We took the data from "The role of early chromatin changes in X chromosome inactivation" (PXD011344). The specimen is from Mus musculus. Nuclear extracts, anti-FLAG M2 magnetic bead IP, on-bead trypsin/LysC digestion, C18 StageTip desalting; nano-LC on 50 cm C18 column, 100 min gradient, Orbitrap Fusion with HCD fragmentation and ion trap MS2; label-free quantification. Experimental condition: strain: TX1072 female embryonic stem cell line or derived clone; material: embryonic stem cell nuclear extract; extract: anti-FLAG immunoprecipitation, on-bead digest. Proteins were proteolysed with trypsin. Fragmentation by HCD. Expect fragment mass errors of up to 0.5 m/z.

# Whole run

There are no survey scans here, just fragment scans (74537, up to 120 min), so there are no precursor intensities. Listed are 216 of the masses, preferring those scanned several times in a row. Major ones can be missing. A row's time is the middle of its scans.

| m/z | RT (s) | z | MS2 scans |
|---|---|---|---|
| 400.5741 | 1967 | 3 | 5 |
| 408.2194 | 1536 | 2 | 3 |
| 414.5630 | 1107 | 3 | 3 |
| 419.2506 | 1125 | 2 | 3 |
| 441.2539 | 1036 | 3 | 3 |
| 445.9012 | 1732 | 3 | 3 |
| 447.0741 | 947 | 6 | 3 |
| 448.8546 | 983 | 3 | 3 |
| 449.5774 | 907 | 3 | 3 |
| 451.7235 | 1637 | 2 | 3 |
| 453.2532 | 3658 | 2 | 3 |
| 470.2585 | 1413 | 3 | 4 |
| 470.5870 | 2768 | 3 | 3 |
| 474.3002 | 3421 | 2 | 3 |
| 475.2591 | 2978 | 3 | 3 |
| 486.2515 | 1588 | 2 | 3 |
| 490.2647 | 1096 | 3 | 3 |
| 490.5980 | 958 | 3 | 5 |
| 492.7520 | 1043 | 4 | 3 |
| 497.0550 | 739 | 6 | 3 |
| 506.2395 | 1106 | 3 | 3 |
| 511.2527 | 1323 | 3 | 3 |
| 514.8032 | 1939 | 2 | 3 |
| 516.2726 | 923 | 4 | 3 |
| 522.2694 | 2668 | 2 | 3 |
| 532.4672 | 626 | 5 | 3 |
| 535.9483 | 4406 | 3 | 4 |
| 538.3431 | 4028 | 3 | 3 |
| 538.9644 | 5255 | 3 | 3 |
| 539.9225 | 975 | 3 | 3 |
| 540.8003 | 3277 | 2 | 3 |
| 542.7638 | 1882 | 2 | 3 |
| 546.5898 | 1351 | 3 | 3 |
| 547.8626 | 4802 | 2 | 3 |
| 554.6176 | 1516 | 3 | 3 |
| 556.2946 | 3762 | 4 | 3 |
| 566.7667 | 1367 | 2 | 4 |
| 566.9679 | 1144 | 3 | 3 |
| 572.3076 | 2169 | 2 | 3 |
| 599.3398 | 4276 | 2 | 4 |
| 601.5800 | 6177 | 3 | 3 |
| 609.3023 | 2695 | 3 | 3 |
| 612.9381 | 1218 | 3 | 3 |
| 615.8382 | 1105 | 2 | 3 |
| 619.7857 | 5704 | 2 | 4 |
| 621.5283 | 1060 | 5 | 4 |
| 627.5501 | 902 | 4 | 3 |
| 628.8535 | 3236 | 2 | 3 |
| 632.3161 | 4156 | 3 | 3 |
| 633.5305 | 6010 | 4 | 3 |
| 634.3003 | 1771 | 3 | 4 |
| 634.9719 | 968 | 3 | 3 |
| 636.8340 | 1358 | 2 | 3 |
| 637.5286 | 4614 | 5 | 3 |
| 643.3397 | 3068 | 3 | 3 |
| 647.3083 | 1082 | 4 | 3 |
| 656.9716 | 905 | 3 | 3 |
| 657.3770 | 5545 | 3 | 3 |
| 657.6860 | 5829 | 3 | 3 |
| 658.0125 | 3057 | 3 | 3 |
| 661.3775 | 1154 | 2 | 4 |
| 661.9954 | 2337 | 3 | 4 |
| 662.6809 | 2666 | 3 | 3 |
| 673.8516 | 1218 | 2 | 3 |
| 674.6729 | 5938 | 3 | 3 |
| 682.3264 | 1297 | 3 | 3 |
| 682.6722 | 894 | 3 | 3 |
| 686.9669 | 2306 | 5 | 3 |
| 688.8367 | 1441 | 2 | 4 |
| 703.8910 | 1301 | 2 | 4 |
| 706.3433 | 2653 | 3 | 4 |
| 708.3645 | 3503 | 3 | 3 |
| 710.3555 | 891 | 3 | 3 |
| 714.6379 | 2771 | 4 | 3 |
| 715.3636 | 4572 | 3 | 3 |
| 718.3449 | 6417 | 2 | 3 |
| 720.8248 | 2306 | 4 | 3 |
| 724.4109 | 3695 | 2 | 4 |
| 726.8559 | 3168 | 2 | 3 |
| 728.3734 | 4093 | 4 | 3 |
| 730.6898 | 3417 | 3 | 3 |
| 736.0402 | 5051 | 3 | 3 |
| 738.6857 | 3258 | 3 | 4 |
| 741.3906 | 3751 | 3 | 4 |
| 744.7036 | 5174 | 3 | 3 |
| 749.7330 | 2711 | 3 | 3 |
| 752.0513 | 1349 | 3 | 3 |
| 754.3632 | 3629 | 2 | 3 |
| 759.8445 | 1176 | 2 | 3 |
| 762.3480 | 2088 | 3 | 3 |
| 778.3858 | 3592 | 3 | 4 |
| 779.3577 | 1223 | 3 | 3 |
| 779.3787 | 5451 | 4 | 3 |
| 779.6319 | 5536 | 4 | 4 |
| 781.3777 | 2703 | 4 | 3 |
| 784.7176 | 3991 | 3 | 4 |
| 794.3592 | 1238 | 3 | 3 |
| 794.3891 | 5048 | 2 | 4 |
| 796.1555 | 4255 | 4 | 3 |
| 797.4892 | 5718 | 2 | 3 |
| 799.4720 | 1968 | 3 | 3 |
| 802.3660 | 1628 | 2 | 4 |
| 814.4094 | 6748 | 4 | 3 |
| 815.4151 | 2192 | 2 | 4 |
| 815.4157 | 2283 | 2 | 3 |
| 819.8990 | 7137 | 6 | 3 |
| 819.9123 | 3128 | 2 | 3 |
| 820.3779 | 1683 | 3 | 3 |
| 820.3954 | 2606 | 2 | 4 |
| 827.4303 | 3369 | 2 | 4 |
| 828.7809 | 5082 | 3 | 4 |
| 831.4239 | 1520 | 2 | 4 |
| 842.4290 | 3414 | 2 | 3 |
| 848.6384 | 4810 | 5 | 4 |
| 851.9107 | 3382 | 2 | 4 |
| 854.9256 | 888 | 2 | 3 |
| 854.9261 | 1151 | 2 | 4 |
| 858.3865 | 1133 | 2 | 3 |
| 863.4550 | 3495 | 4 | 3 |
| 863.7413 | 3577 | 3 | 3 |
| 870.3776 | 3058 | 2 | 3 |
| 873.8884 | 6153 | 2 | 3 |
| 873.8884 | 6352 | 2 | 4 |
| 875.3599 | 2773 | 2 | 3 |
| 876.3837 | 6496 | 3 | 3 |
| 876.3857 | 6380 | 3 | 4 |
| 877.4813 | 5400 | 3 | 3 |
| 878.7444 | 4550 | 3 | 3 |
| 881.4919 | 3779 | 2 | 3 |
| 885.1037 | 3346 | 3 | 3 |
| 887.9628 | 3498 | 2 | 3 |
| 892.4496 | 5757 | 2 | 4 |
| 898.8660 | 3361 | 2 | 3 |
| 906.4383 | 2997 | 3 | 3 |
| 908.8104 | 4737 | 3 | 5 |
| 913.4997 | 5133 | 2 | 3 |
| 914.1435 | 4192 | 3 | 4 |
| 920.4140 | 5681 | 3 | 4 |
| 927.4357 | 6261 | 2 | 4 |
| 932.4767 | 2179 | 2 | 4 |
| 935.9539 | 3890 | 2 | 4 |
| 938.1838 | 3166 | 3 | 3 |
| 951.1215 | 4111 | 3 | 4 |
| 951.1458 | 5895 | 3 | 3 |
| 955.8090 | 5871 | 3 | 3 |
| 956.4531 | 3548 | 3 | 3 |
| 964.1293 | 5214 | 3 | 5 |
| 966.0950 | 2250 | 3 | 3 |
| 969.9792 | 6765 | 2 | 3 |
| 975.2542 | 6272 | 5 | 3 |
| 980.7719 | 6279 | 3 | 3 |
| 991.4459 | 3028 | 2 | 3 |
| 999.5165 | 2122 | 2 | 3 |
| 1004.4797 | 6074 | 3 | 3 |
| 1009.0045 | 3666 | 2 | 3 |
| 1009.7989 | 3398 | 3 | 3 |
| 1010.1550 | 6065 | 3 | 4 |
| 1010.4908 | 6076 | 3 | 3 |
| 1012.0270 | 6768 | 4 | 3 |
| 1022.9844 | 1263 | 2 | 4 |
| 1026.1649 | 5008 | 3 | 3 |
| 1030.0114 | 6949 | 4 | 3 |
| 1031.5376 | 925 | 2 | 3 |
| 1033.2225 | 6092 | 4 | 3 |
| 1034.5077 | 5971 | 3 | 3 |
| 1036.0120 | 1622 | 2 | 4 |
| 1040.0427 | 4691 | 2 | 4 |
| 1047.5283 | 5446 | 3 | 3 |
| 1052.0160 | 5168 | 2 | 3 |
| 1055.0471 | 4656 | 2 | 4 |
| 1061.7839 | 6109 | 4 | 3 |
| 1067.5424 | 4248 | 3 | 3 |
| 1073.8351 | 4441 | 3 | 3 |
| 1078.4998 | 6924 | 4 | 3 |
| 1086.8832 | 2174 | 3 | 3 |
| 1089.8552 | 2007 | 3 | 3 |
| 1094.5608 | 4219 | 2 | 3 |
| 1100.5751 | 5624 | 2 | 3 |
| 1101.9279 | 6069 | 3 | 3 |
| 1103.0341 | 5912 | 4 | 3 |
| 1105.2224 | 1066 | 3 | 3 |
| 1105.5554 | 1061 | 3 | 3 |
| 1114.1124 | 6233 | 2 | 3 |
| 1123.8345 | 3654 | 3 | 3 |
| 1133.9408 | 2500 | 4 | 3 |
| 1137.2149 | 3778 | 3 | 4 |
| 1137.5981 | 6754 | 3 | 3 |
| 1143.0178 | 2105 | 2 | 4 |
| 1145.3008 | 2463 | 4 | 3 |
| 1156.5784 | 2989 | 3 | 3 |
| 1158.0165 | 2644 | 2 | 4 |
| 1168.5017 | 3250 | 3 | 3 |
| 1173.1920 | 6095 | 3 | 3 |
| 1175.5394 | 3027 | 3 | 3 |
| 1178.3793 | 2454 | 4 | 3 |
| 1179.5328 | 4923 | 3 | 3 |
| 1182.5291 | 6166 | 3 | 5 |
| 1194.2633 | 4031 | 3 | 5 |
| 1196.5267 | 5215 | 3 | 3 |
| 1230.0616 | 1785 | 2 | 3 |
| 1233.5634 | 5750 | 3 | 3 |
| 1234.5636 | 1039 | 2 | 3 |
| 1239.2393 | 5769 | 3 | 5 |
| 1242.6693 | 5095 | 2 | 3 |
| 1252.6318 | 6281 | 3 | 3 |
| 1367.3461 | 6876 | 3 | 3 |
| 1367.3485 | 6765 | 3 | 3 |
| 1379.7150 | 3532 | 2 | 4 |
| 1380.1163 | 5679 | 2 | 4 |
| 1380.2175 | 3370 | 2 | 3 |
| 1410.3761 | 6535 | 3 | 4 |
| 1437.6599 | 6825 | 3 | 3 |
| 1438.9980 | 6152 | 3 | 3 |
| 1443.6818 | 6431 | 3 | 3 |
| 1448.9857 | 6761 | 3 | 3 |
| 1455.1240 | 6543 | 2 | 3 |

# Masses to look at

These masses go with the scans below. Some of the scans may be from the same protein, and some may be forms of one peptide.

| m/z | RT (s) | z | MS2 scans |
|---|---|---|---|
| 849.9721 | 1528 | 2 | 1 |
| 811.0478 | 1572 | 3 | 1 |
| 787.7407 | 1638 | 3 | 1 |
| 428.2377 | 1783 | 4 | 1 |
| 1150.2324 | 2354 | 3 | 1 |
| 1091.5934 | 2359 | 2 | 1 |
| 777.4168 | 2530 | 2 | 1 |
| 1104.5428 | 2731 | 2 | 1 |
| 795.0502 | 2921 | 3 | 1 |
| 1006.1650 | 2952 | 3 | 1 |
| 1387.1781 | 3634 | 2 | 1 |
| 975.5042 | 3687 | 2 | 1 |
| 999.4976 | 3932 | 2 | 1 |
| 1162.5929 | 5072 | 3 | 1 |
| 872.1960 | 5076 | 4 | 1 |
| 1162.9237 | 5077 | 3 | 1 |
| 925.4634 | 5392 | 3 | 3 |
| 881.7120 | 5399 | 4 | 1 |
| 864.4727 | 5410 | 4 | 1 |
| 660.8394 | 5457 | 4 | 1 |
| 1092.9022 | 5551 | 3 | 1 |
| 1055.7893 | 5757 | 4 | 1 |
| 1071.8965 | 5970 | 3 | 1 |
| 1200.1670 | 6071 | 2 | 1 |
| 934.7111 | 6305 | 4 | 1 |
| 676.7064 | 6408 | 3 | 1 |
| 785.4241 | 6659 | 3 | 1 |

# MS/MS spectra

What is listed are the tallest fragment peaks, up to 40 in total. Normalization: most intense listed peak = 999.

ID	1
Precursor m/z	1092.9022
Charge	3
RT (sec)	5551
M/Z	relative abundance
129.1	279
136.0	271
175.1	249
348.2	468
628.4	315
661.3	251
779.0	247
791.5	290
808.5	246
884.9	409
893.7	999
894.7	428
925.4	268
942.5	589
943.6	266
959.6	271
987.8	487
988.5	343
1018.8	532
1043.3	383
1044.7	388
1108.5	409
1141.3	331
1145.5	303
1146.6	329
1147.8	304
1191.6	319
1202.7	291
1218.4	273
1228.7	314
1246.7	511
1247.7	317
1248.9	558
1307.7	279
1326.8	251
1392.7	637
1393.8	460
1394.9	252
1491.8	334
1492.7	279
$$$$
Plausible peptides:
- IRTEDLTLTFSDVPNGSALTQENLSLLSNK 0.90
Source protein: Roquin-1 (Rc3h1, Q4VGL6)
Peak annotations: 348.2 = y3, 175.1 = y3²⁺, 661.3 = y6, 1145.5 = y10, 1246.7 = y11, 893.7 = y17²⁺, 136.0 = b2²⁺, 942.5 = b8, 1392.7 = b12, 1491.8 = b13, 959.6 = b18²⁺, 129.1 = y1-H2O, 1228.7 = y11-H2O, 779.0 = y15-H2O²⁺, 925.4 = b8-NH3, 943.6 = b8+i, 1247.7 = y11+i, 1393.8 = b12+i, 1492.7 = b13+i

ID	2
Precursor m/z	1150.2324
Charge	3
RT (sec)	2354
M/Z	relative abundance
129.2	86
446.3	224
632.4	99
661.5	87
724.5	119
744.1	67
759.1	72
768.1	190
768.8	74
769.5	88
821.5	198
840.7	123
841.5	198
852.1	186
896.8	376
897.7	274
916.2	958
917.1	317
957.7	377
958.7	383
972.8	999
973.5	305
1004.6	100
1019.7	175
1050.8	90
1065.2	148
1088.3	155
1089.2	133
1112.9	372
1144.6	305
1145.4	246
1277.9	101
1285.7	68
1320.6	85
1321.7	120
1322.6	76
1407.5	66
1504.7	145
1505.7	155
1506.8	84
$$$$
Plausible peptides: unknown

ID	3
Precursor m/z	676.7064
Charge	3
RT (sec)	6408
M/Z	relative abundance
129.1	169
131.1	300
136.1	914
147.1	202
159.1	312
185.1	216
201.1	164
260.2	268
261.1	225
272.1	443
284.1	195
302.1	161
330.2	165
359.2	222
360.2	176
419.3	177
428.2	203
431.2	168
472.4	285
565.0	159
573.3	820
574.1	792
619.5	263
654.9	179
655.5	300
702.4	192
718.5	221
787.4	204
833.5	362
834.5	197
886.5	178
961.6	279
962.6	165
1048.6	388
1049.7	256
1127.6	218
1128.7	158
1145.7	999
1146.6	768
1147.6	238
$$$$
Plausible peptides:
- SAIFSITYPSQDVFLVIK 0.99
Source protein: Dedicator of cytokinesis protein 7 (Dock7, Q8R1A4)
Peak annotations: 147.1 = y1, 260.2 = y2, 359.2 = y3, 472.4 = y4, 619.5 = y5, 718.5 = y6, 833.5 = y7, 961.6 = y8, 1048.6 = y9, 1145.7 = y10, 573.3 = y10²⁺, 654.9 = y11²⁺, 159.1 = b2, 272.1 = b3, 419.3 = b4, 129.1 = y1-H2O, 1127.6 = y10-H2O, 702.4 = b7-H2O, 131.1 = a2, 136.1 = immonium Y, 834.5 = y7+i, 962.6 = y8+i, 1049.7 = y9+i, 1128.7 = y10-H2O+i, 1146.6 = y10+i

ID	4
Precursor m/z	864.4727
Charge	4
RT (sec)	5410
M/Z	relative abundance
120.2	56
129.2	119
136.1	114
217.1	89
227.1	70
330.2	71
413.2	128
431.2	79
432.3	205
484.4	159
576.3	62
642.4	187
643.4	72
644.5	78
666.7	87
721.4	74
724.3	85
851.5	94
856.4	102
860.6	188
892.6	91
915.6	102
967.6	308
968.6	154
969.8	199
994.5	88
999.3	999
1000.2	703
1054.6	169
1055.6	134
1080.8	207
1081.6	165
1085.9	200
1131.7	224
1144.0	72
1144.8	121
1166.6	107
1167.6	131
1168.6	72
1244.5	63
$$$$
Plausible peptides:
- LKTGQFCLPVSLEKPPQAYSVLSPEVPLPGMK with an M+1 precursor 0.85
Source protein: Dedicator of cytokinesis protein 7 (Dock7, Q8R1A4)
Peak annotations: 432.3 = y4, 642.4 = y6, 967.6 = y9, 484.4 = y9²⁺, 1054.6 = y10, 1167.6 = y11, 644.5 = b12²⁺, 969.8 = b18²⁺, 1144.0 = b21²⁺, 1244.5 = b23²⁺, 129.2 = y1-H2O, 1131.7 = y21-H2O²⁺, 120.2 = immonium F, 136.1 = immonium Y, 643.4 = y6+i, 968.6 = y9+i, 1055.6 = y10+i, 1168.6 = y11+i

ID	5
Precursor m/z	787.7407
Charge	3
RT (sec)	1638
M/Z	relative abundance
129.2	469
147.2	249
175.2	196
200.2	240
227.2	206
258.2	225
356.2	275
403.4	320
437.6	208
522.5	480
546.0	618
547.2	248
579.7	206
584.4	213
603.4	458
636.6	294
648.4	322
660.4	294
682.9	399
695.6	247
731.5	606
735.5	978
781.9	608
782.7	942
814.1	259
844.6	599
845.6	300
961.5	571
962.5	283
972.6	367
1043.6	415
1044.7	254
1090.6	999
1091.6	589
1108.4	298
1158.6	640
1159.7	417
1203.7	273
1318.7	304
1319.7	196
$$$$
Plausible peptides:
- VRQYTSPEEIDAQLQAEKQK 0.99
Source protein: 28 kDa heat- and acid-stable phosphoprotein (Pdap1, Q3UHX2)
Peak annotations: 147.2 = y1, 403.4 = y3, 603.4 = y5, 731.5 = y6, 844.6 = y7, 972.6 = y8, 1043.6 = y9, 522.5 = y9²⁺, 1158.6 = y10, 579.7 = y10²⁺, 636.6 = y11²⁺, 814.1 = y14²⁺, 648.4 = b5, 735.5 = b6, 961.5 = b8, 1090.6 = b9, 546.0 = b9²⁺, 1203.7 = b10, 1318.7 = b11, 695.6 = b12²⁺, 1108.4 = b19²⁺, 258.2 = y2-NH3, 356.2 = a3, 781.9 = p-H2O³⁺, 845.6 = y7+i, 962.5 = b8+i, 1044.7 = y9+i, 1091.6 = b9+i, 1159.7 = y10+i, 1319.7 = b11+i

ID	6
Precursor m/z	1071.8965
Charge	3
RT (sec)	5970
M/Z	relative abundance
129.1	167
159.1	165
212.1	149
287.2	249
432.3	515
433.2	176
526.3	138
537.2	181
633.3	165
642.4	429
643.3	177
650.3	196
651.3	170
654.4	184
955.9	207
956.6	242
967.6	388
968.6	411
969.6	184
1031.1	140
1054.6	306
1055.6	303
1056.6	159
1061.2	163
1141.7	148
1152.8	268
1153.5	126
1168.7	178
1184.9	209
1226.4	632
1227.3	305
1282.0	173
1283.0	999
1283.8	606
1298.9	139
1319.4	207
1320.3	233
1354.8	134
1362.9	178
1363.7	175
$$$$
Plausible peptides:
- TGQFCLPVSLEKPPQAYSVLSPEVPLPGMK with an M+1 precursor 0.60
Source protein: Dedicator of cytokinesis protein 7 (Dock7, Q8R1A4), if the peptide is right
Peak annotations: 432.3 = y4, 642.4 = y6, 967.6 = y9, 1054.6 = y10, 955.9 = y18²⁺, 159.1 = b2, 287.2 = b3, 537.2 = b5, 650.3 = b6, 129.1 = y1-H2O, 633.3 = b6-NH3, 433.2 = y4+i, 643.3 = y6+i

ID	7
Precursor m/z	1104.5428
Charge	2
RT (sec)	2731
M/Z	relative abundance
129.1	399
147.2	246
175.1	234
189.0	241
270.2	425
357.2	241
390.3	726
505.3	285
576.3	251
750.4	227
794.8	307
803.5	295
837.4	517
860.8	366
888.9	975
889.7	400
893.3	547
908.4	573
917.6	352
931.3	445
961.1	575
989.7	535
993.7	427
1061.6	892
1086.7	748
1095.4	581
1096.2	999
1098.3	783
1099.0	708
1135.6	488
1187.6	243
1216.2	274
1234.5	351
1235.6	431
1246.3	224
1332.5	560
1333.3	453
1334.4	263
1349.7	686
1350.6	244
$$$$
Plausible peptides:
- STVSLDQKDVNLASCAADGSVK 0.99
Source protein: U4/U6 small nuclear ribonucleoprotein Prp4 (Prpf4, Q9DAW6)
Peak annotations: 147.2 = y1, 390.3 = y4, 505.3 = y5, 576.3 = y6, 750.4 = y8, 837.4 = y9, 908.4 = y10, 1135.6 = y12, 1234.5 = y13, 1349.7 = y14, 803.5 = y16²⁺, 917.6 = y18²⁺, 961.1 = y19²⁺, 189.0 = b2, 1187.6 = b11, 129.1 = y1-H2O, 270.2 = b3-H2O, 357.2 = b4-H2O, 1095.4 = p-H2O²⁺, 1350.6 = y14+i

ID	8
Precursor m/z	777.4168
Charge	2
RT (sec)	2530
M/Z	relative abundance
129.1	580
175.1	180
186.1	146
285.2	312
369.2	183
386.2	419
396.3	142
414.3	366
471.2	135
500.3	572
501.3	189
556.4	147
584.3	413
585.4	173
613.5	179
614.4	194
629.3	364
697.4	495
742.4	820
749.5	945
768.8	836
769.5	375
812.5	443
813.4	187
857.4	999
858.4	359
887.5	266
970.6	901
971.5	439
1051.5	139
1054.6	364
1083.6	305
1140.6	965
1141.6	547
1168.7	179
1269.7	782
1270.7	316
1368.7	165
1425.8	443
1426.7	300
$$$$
Plausible peptides:
- KGVEGLIDIENPNR 0.99
Source protein: 28 kDa heat- and acid-stable phosphoprotein (Pdap1, Q3UHX2)
Peak annotations: 175.1 = y1, 386.2 = y3, 500.3 = y4, 629.3 = y5, 742.4 = y6, 857.4 = y7, 970.6 = y8, 1083.6 = y9, 1140.6 = y10, 1269.7 = y11, 1368.7 = y12, 1425.8 = y13, 186.1 = b2, 285.2 = b3, 414.3 = b4, 471.2 = b5, 584.3 = b6, 697.4 = b7, 812.5 = b8, 1054.6 = b10, 1168.7 = b11, 369.2 = y3-NH3, 396.3 = b4-H2O, 556.4 = a6, 768.8 = p-H2O²⁺, 501.3 = y4+i, 585.4 = b6+i, 813.4 = b8+i, 858.4 = y7+i, 971.5 = y8+i, 1141.6 = y10+i, 1270.7 = y11+i, 1426.7 = y13+i

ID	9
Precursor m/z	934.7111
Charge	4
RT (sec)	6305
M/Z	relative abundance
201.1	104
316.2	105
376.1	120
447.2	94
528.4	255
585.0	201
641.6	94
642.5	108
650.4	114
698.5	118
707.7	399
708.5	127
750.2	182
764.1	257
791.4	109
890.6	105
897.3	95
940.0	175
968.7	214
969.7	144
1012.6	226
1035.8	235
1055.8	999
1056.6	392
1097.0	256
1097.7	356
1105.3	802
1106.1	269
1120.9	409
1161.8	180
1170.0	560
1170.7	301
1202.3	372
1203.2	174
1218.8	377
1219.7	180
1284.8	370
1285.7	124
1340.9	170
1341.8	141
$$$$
Plausible peptides:
- MPFAWTAIHLMNIVSSAGSLERDSTEVEISTGER with an M+1 precursor 0.40
Source protein: Dedicator of cytokinesis protein 7 (Dock7, Q8R1A4), if the peptide is right
Peak annotations: 791.4 = y7, 890.6 = y8, 968.7 = y18²⁺, 1055.8 = y20²⁺, 1105.3 = y21²⁺, 1161.8 = y22²⁺, 1218.8 = y23²⁺, 1340.9 = y25²⁺, 940.0 = y26³⁺, 1170.0 = y32³⁺, 1202.3 = y33³⁺, 376.1 = b3, 447.2 = b4, 528.4 = b9²⁺, 585.0 = b10²⁺, 650.4 = b11²⁺, 707.7 = b12²⁺, 764.1 = b13²⁺, 201.1 = a2, 1097.0 = y30³⁺ or y21-NH3²⁺

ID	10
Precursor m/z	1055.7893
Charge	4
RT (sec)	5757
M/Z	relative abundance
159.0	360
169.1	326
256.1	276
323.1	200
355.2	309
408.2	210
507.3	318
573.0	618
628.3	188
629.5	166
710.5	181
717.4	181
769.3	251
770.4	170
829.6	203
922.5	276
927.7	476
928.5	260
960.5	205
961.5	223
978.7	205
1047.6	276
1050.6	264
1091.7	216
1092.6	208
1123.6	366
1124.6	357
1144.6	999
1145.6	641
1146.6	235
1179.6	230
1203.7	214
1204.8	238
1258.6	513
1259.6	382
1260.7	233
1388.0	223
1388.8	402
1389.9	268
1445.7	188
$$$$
Plausible peptides:
- SAPVPVTTQQNPPGAPPNVVWQTPLAWQNPSGWQNQTAR 0.90
Source protein: Melanoma-associated antigen D1 (Maged1, Q9QYH6)
Peak annotations: 717.4 = y6, 960.5 = y8, 1047.6 = y9, 1144.6 = y10, 573.0 = y10²⁺, 1258.6 = y11, 1388.0 = y24²⁺, 256.1 = b3, 355.2 = b4, 1123.6 = b11, 1445.7 = b15, 1203.7 = b12-NH3, 1145.6 = y10+i, 1259.6 = y11+i

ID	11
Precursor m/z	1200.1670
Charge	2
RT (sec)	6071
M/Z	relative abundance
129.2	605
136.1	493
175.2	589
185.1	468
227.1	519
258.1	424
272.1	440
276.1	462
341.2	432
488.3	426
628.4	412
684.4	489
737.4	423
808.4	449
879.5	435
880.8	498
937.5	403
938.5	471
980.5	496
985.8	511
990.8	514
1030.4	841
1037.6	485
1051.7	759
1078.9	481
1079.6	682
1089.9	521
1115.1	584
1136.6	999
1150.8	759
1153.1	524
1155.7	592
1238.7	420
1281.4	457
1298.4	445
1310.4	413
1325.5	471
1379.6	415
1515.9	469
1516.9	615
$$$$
Plausible peptides:
- SAIFSITYPSQDVFLVIKLEK with an M+1 precursor 0.35
Source protein: Dedicator of cytokinesis protein 7 (Dock7, Q8R1A4), if the peptide is right
Peak annotations: 276.1 = y2, 1515.9 = y13, 990.8 = y17²⁺, 272.1 = b3, 980.5 = b9, 129.2 = y1-H2O, 488.3 = b5-H2O, 136.1 = immonium Y

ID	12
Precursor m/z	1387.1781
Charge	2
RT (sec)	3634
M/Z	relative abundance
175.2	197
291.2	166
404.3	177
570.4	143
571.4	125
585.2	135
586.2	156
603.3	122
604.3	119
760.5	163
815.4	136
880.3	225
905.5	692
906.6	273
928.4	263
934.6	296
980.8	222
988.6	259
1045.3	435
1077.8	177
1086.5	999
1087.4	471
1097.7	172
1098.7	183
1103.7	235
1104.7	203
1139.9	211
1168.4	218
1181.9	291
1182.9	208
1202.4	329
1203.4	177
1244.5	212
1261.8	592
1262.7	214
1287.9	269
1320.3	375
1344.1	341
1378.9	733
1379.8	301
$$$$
Plausible peptides:
- SLSNSNPDISGTPTSPDDEVRSIIGSK 0.90
Source protein: Dedicator of cytokinesis protein 7 (Dock7, Q8R1A4)
Peak annotations: 291.2 = y3, 404.3 = y4, 760.5 = y7, 988.6 = y9, 1103.7 = y10, 880.3 = y17²⁺, 1344.1 = y26²⁺, 603.3 = b6, 815.4 = b8, 928.4 = b9, 585.2 = b6-H2O, 586.2 = b6-NH3, 1104.7 = y10+i

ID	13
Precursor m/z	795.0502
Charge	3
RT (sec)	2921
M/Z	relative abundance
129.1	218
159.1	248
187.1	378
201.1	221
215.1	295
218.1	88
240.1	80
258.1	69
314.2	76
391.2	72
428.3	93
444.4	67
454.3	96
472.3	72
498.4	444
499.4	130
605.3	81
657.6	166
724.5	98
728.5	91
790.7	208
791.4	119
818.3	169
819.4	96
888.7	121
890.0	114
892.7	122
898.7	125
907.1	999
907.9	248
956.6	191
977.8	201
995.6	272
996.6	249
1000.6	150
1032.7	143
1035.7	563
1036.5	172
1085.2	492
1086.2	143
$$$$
Plausible peptides:
- TLVSAVPEESEMDPHVRDCIR 0.90
Source protein: Dedicator of cytokinesis protein 7 (Dock7, Q8R1A4)
Peak annotations: 391.2 = y3, 898.7 = y7, 995.6 = y8, 907.1 = y15²⁺, 605.3 = y15³⁺, 956.6 = y16²⁺, 1035.7 = y18²⁺, 1085.2 = y19²⁺, 215.1 = b2, 314.2 = b3, 472.3 = b5, 454.3 = b5-H2O, 187.1 = a2, 444.4 = a5, 498.4 = b10-H2O²⁺ or y8²⁺

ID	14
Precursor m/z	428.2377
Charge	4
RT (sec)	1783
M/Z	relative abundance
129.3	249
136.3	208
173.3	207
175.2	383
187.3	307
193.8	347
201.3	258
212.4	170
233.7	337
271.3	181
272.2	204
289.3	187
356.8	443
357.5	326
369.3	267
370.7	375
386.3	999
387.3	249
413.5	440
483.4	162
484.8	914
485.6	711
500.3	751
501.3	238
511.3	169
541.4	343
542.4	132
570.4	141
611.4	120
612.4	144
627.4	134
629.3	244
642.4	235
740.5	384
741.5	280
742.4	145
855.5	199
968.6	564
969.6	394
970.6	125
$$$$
Compared with scan 8, this peptide measures about 156.10 Da heavier. The peaks in common include scan 8's y1, y3, y4, y5 and y6. Shifted by that mass: that scan's b4 to 570.4 (b5 here), b5 to 627.4 (b6 here), b6 to 740.5 (b7 here), b8 to 968.6 (b9 here).
Plausible peptides:
- RKGVEGLIDIENPNR 0.99
Source protein: 28 kDa heat- and acid-stable phosphoprotein (Pdap1, Q3UHX2)
Peak annotations: 175.2 = y1, 289.3 = y2, 386.3 = y3, 193.8 = y3²⁺, 500.3 = y4, 629.3 = y5, 742.4 = y6, 570.4 = b5, 627.4 = b6, 740.5 = b7, 370.7 = b7²⁺, 968.6 = b9, 484.8 = b9²⁺, 541.4 = b10²⁺, 272.2 = y2-NH3, 369.3 = y3-NH3, 483.4 = y4-NH3, 611.4 = y5-H2O, 612.4 = y5-NH3, 387.3 = y3+i, 501.3 = y4+i, 969.6 = b9+i

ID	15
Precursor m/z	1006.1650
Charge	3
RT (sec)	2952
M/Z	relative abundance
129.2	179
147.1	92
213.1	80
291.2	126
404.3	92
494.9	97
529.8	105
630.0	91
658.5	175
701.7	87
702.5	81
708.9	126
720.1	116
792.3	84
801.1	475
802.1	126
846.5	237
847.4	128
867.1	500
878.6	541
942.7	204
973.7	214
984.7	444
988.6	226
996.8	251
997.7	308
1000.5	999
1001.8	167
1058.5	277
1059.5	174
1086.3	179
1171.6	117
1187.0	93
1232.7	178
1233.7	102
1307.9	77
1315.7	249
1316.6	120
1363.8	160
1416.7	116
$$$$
Compared with scan 12, this peptide measures about 243.13 Da heavier. The peaks in common include scan 12's y3, y4 and y9. Moved by the same mass: scan 12's b6 to 846.5 (b8 here), b8 to 1058.5 (b10 here), b9 to 1171.6 (b11 here).
Plausible peptides:
- SRSLSNSNPDISGTPTSPDDEVRSIIGSK 0.90
Source protein: Dedicator of cytokinesis protein 7 (Dock7, Q8R1A4)
Peak annotations: 147.1 = y1, 291.2 = y3, 404.3 = y4, 988.6 = y9, 494.9 = y9²⁺, 801.1 = y15²⁺, 1086.3 = y21²⁺, 1187.0 = y23²⁺, 846.5 = b8, 1058.5 = b10, 529.8 = b10²⁺, 1171.6 = b11, 630.0 = b12²⁺, 1416.7 = b14, 708.9 = b14²⁺, 1363.8 = b26²⁺, 129.2 = y1-H2O, 658.5 = b13²⁺ or y12²⁺, 1315.7 = y12 or b13, 1000.5 = p-H2O³⁺, 847.4 = b8+i, 1059.5 = b10+i

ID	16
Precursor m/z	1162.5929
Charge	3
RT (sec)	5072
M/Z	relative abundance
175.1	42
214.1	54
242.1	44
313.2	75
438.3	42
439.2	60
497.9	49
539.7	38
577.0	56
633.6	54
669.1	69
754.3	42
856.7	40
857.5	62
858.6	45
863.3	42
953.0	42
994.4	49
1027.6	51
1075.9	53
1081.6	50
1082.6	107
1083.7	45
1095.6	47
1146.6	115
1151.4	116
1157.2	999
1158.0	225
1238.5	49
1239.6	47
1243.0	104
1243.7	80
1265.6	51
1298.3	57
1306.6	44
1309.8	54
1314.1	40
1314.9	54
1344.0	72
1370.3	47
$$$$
Plausible peptides:
- QLAAAFQEEFTVREDLMGLAIGTHGANIQQAR 0.90
Source protein: FMR1 autosomal homolog 2 (Fxr2, A0A991EKZ2)
Peak annotations: 175.1 = y1, 857.5 = y8, 994.4 = y9, 497.9 = y9²⁺, 1095.6 = y10, 577.0 = y11²⁺, 1265.6 = y12, 633.6 = y12²⁺, 669.1 = y13²⁺, 1314.1 = y24²⁺, 1082.6 = y30³⁺, 242.1 = b2, 313.2 = b3, 1344.0 = b25²⁺, 438.3 = b5-NH3, 214.1 = a2

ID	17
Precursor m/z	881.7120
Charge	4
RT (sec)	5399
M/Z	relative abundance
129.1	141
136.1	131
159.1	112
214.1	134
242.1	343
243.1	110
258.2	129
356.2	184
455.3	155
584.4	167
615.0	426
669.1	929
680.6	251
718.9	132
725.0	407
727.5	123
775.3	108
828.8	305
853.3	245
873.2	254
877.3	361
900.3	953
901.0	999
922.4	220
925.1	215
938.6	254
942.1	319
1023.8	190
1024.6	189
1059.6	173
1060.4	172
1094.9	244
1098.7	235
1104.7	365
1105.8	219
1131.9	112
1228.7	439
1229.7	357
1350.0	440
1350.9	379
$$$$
Plausible peptides:
- LQNVEQLPPDEIKELCQSVMPAGIDKISTAQK with an M+1 precursor 0.90
Source protein: MKIAA0225 protein (Nup205, Q6ZQG1)
Peak annotations: 775.3 = y7, 1228.7 = y12, 615.0 = y12²⁺, 680.6 = y13²⁺, 1350.0 = y25²⁺, 900.3 = y25³⁺, 1094.9 = y30³⁺, 242.1 = b2, 356.2 = b3, 455.3 = b4, 584.4 = b5, 922.4 = b8, 129.1 = y1-H2O, 258.2 = y2-NH3, 214.1 = a2, 1023.8 = y28³⁺ or b18-H2O²⁺, 1131.9 = y11 or y31-NH3³⁺, 877.3 = p-H2O⁴⁺, 1229.7 = y12+i

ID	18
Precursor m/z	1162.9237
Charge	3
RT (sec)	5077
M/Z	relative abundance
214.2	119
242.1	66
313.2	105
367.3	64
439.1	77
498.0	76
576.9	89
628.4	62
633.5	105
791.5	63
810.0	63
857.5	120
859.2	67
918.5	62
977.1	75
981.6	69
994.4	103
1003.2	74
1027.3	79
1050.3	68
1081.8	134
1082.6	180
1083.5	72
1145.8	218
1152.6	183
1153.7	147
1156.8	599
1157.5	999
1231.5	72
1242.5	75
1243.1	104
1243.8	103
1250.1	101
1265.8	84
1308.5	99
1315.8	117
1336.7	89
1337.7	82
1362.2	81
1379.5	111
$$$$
Plausible peptides:
- QLAAAFQEEFTVREDLMGLAIGTHGANIQQAR with an M+1 precursor 0.35
Source protein: FMR1 autosomal homolog 2 (Fxr2, A0A991EKZ2), if the peptide is right
Peak annotations: 857.5 = y8, 994.4 = y9, 498.0 = y9²⁺, 1152.6 = y11, 576.9 = y11²⁺, 1265.8 = y12, 633.5 = y12²⁺, 1336.7 = y13, 1250.1 = y23²⁺, 1082.6 = y30³⁺, 242.1 = b2, 313.2 = b3, 1379.5 = b26²⁺, 367.3 = b4-NH3, 981.6 = b17-H2O²⁺, 214.2 = a2, 1156.8 = p-H2O³⁺, 1153.7 = y11+i, 1337.7 = y13+i

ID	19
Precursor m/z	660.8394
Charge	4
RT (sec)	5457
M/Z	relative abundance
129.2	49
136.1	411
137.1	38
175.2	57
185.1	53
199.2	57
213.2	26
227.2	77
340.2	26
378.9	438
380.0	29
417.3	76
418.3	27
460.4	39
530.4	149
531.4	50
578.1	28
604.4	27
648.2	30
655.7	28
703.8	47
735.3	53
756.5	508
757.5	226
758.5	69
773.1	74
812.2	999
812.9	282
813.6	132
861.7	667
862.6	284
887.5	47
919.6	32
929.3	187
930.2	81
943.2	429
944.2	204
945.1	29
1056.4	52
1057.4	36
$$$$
Plausible peptides:
- SEMLRDIIREYTDVYPEIIER 0.90
Source protein: Melanoma-associated antigen D1 (Maged1, Q9QYH6)
Peak annotations: 175.2 = y1, 417.3 = y3, 530.4 = y4, 756.5 = y6, 378.9 = y6²⁺, 919.6 = y7, 460.4 = y7²⁺, 703.8 = b11²⁺, 812.2 = b13²⁺, 861.7 = b14²⁺, 943.2 = b15²⁺, 1056.4 = b17²⁺, 199.2 = b2-H2O, 136.1 = immonium Y, 418.3 = y3+i, 531.4 = y4+i, 757.5 = y6+i

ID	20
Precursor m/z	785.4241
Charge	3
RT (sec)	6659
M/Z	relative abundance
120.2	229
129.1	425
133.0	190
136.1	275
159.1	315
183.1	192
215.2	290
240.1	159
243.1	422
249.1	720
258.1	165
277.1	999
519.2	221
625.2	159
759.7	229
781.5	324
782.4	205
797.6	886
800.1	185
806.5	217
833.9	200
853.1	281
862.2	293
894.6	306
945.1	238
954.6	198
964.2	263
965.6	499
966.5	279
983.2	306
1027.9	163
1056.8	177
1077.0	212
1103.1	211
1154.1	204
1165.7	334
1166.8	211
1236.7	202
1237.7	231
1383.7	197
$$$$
Plausible peptides:
- FEIEIEPIFASLALYDVKEK 0.99
Source protein: Dedicator of cytokinesis protein 7 (Dock7, Q8R1A4)
Peak annotations: 781.5 = y6, 894.6 = y7, 965.6 = y8, 1165.7 = y10, 1236.7 = y11, 1383.7 = y12, 797.6 = y14²⁺, 862.2 = y15²⁺, 983.2 = y17²⁺, 277.1 = b2, 519.2 = b4, 129.1 = y1-H2O, 258.1 = y2-H2O, 853.1 = y15-H2O²⁺, 249.1 = a2, 120.2 = immonium F, 136.1 = immonium Y, 782.4 = y6+i, 966.5 = y8+i, 1166.8 = y10+i

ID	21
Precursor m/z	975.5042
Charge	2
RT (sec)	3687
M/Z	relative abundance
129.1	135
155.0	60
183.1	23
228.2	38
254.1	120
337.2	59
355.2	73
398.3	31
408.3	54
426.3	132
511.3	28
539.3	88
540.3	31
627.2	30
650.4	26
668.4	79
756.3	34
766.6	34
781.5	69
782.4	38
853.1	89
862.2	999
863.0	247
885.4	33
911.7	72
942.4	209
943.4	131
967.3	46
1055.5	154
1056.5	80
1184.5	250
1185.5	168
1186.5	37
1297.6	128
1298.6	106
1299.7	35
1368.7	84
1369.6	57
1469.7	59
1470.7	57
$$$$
Plausible peptides:
- KVPGVTAIELGEETCTFR 0.99
Source protein: FMR1 autosomal homolog 2 (Fxr2, A0A991EKZ2)
Peak annotations: 627.2 = y5, 756.3 = y6, 885.4 = y7, 942.4 = y8, 1055.5 = y9, 1184.5 = y10, 1297.6 = y11, 1368.7 = y12, 1469.7 = y13, 862.2 = y16²⁺, 911.7 = y17²⁺, 228.2 = b2, 766.6 = b8, 853.1 = y16-H2O²⁺, 943.4 = y8+i, 1056.5 = y9+i, 1185.5 = y10+i, 1298.6 = y11+i, 1369.6 = y12+i, 1470.7 = y13+i

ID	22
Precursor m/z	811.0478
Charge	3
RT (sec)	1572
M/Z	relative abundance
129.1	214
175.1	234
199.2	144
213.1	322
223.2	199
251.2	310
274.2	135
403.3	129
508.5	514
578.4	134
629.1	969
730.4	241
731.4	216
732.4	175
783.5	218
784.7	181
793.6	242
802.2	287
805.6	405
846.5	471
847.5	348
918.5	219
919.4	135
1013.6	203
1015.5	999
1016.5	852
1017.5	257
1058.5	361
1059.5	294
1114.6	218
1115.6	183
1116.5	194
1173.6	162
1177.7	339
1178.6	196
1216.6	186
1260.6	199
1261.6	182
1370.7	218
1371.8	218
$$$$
Compared with scan 15, the neutral mass is about 585.35 Da lighter. Shared peaks include scan 15's b8 and b10. Moved by the same mass, divided by the ion's charge: scan 15's y9 to 403.3 (y3 here), y15²⁺ to 508.5 (y9²⁺ here), y21²⁺ to 793.6 (y15²⁺ here).
Plausible peptides:
- SRSLSNSNPDISGTPTSPDDEVR 0.99
Source protein: Dedicator of cytokinesis protein 7 (Dock7, Q8R1A4)
Peak annotations: 175.1 = y1, 274.2 = y2, 403.3 = y3, 730.4 = y6, 918.5 = y8, 1015.5 = y9, 508.5 = y9²⁺, 1116.5 = y10, 1173.6 = y11, 1260.6 = y12, 793.6 = y15²⁺, 846.5 = b8, 1058.5 = b10, 919.4 = y8+i, 1059.5 = b10+i, 1261.6 = y12+i

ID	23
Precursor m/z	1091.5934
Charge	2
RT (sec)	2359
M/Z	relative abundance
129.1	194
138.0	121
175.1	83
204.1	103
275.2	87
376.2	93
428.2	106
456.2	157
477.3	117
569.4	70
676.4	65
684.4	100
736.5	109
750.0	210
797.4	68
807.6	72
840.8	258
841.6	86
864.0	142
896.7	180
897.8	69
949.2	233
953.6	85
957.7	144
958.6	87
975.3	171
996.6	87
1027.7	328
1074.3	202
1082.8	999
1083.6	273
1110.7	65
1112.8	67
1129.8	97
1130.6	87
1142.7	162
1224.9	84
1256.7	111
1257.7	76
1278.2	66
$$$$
Plausible peptides:
- GVEGLIDIENPNRVAQTTKK 0.99
Source protein: 28 kDa heat- and acid-stable phosphoprotein (Pdap1, Q3UHX2)
Peak annotations: 275.2 = y2, 376.2 = y3, 477.3 = y4, 676.4 = y6, 1142.7 = y10, 1256.7 = y11, 750.0 = y13²⁺, 807.6 = y14²⁺, 864.0 = y15²⁺, 949.2 = y17²⁺, 456.2 = b5, 569.4 = b6, 684.4 = b7, 797.4 = b8, 1027.7 = y9-H2O, 428.2 = a5, 129.1 = a2 or y1-H2O, 1082.8 = p-H2O²⁺, 1257.7 = y11+i

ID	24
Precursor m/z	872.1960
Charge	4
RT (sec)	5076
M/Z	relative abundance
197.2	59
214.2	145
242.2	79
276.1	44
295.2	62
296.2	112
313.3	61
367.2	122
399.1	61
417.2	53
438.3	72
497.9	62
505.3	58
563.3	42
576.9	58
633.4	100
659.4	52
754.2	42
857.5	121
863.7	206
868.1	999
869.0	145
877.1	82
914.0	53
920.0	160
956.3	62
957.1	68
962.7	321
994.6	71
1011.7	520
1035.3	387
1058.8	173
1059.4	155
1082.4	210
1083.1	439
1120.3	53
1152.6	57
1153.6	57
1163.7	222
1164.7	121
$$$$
Same neutral mass as scan 16, in a different charge state and at about the same time. The peaks in common include that scan's b2, b3, y8, y9, y9²⁺, y11²⁺, y12²⁺ and y30³⁺.
Plausible peptides:
- QLAAAFQEEFTVREDLMGLAIGTHGANIQQAR 0.90
Source protein: FMR1 autosomal homolog 2 (Fxr2, A0A991EKZ2)
Peak annotations: 857.5 = y8, 994.6 = y9, 497.9 = y9²⁺, 1152.6 = y11, 576.9 = y11²⁺, 633.4 = y12²⁺, 754.2 = y15²⁺, 1035.3 = y28³⁺, 1058.8 = y29³⁺, 1082.4 = y30³⁺, 242.2 = b2, 313.3 = b3, 920.0 = b26³⁺, 295.2 = b3-H2O, 296.2 = b3-NH3, 367.2 = b4-NH3, 438.3 = b5-NH3, 214.2 = a2

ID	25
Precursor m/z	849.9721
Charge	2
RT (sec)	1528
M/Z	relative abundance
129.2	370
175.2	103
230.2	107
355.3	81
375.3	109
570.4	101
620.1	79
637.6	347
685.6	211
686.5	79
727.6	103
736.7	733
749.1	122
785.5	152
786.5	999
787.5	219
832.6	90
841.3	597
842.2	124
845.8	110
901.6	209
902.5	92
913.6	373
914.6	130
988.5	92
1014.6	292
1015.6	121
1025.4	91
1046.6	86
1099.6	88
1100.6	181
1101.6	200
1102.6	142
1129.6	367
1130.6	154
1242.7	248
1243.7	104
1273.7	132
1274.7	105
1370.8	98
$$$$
Plausible peptides:
- KVTQLDLDGPKELSR 0.99
Source protein: 28 kDa heat- and acid-stable phosphoprotein (Pdap1, Q3UHX2)
Peak annotations: 175.2 = y1, 375.3 = y3, 786.5 = y7, 901.6 = y8, 1014.6 = y9, 1129.6 = y10, 1242.7 = y11, 1370.8 = y12, 736.7 = y13²⁺, 570.4 = b5, 913.6 = b8, 727.6 = y13-H2O²⁺, 685.6 = b6 or y12²⁺, 841.3 = p-H2O²⁺, 787.5 = y7+i, 902.5 = y8+i, 914.6 = b8+i, 1015.6 = y9+i, 1130.6 = y10+i, 1243.7 = y11+i

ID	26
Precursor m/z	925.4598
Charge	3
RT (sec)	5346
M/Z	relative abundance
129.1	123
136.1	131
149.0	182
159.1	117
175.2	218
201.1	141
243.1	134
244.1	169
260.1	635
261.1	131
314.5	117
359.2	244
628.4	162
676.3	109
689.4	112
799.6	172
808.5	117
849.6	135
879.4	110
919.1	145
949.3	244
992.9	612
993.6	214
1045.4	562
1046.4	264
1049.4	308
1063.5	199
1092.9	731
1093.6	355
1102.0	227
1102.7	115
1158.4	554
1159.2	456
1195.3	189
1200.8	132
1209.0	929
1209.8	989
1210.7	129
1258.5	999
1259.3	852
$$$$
Plausible peptides:
- MQVTMSLSSLVGTSQNFNEEFLRR 0.90
Source protein: Dedicator of cytokinesis protein 7 (Dock7, Q8R1A4)
Peak annotations: 175.2 = y1, 849.6 = y6, 799.6 = y13²⁺, 949.3 = y16²⁺, 992.9 = y17²⁺, 1049.4 = y18²⁺, 1158.4 = y20²⁺, 1209.0 = y21²⁺, 1258.5 = y22²⁺, 260.1 = b2, 359.2 = b3, 1093.6 = y8-NH3, 243.1 = b2-NH3, 1092.9 = y19²⁺ or b20²⁺

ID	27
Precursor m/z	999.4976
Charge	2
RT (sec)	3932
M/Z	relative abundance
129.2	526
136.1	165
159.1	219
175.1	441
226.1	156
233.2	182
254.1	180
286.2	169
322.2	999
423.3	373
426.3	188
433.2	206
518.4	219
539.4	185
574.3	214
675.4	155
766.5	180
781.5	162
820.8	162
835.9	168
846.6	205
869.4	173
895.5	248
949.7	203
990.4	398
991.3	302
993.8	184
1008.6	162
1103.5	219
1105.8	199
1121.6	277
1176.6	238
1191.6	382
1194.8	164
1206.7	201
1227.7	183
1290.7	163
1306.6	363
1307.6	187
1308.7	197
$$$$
Against scan 21, this peptide measures about 47.99 Da heavier. The peaks in common include that scan's b8. Shifted by that mass: scan 21's y5 to 675.4, y8 to 990.4, y9 to 1103.5.
Plausible peptides:
- KVPGVTAIELGEETC[Trioxidation]TFR 0.90
Source protein: FMR1 autosomal homolog 2 (Fxr2, A0A991EKZ2)
Peak annotations: 175.1 = y1, 322.2 = y2, 423.3 = y3, 574.3 = y4, 675.4 = y5, 990.4 = y8, 1103.5 = y9, 766.5 = b8, 895.5 = b9, 1008.6 = b10, 1194.8 = b12, 1176.6 = b12-H2O, 991.3 = y8+i

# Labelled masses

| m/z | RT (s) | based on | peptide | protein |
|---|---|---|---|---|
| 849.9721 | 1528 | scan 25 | KVTQLDLDGPKELSR | Pdap1 |
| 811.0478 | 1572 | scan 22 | SRSLSNSNPDISGTPTSPDDEVR | Dock7 |
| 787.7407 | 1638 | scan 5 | VRQYTSPEEIDAQLQAEKQK | Pdap1 |
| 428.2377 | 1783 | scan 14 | RKGVEGLIDIENPNR | Pdap1 |
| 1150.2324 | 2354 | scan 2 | unlabelled | - |
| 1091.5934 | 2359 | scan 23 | GVEGLIDIENPNRVAQTTKK | Pdap1 |
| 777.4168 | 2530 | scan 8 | KGVEGLIDIENPNR | Pdap1 |
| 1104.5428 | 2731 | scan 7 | STVSLDQKDVNLASCAADGSVK | Prpf4 |
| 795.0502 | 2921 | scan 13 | TLVSAVPEESEMDPHVRDCIR | Dock7 |
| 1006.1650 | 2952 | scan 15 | SRSLSNSNPDISGTPTSPDDEVRSIIGSK | Dock7 |
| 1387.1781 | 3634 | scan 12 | SLSNSNPDISGTPTSPDDEVRSIIGSK | Dock7 |
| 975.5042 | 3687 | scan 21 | KVPGVTAIELGEETCTFR | Fxr2 |
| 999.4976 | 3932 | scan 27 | KVPGVTAIELGEETC[Trioxidation]TFR | Fxr2 |
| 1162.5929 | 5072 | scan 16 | QLAAAFQEEFTVREDLMGLAIGTHGANIQQAR | Fxr2 |
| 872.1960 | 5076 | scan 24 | QLAAAFQEEFTVREDLMGLAIGTHGANIQQAR | Fxr2 |
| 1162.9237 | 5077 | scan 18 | QLAAAFQEEFTVREDLMGLAIGTHGANIQQAR with an M+1 precursor (only a guess) | Fxr2, if the peptide is right |
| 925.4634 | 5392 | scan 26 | MQVTMSLSSLVGTSQNFNEEFLRR | Dock7 |
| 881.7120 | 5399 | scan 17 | LQNVEQLPPDEIKELCQSVMPAGIDKISTAQK with an M+1 precursor | Nup205 |
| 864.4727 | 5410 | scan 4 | LKTGQFCLPVSLEKPPQAYSVLSPEVPLPGMK with an M+1 precursor | Dock7 |
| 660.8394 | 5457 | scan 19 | SEMLRDIIREYTDVYPEIIER | Maged1 |
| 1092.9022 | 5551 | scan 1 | IRTEDLTLTFSDVPNGSALTQENLSLLSNK | Rc3h1 |
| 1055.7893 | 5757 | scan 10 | SAPVPVTTQQNPPGAPPNVVWQTPLAWQNPSGWQNQTAR | Maged1 |
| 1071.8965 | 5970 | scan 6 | TGQFCLPVSLEKPPQAYSVLSPEVPLPGMK with an M+1 precursor (uncertain) | Dock7, if the peptide is right |
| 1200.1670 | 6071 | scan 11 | SAIFSITYPSQDVFLVIKLEK with an M+1 precursor (only a guess) | Dock7, if the peptide is right |
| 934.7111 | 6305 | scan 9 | MPFAWTAIHLMNIVSSAGSLERDSTEVEISTGER with an M+1 precursor (only a guess) | Dock7, if the peptide is right |
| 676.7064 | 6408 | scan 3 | SAIFSITYPSQDVFLVIK | Dock7 |
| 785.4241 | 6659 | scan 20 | FEIEIEPIFASLALYDVKEK | Dock7 |

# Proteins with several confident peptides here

- Scans 3, 4, 12, 13, 15, 20, 22 and 26: 8 peptides of Dedicator of cytokinesis protein 7 (Dock7, Q8R1A4). These scans cover residues 98-118, 274-293, 328-345, 680-711, 894-922 and 1585-1608 of its 2130 residues. Scans 6, 9 and 11 may belong here too.
- Scans 5, 8, 14, 23 and 25: 5 peptides of 28 kDa heat- and acid-stable phosphoprotein (Pdap1, Q3UHX2). These scans cover residues 14-33 and 74-109 of its 181 residues.
- Scans 10 and 19: 2 peptides of Melanoma-associated antigen D1 (Maged1, Q9QYH6). These scans cover residues 272-310 and 492-512 of its 775 residues.
- Scans 16, 21, 24 and 27: 2 peptides of FMR1 autosomal homolog 2 (Fxr2, A0A991EKZ2). These scans cover residues 299-348 of its 749 residues. Scan 18 may belong here too.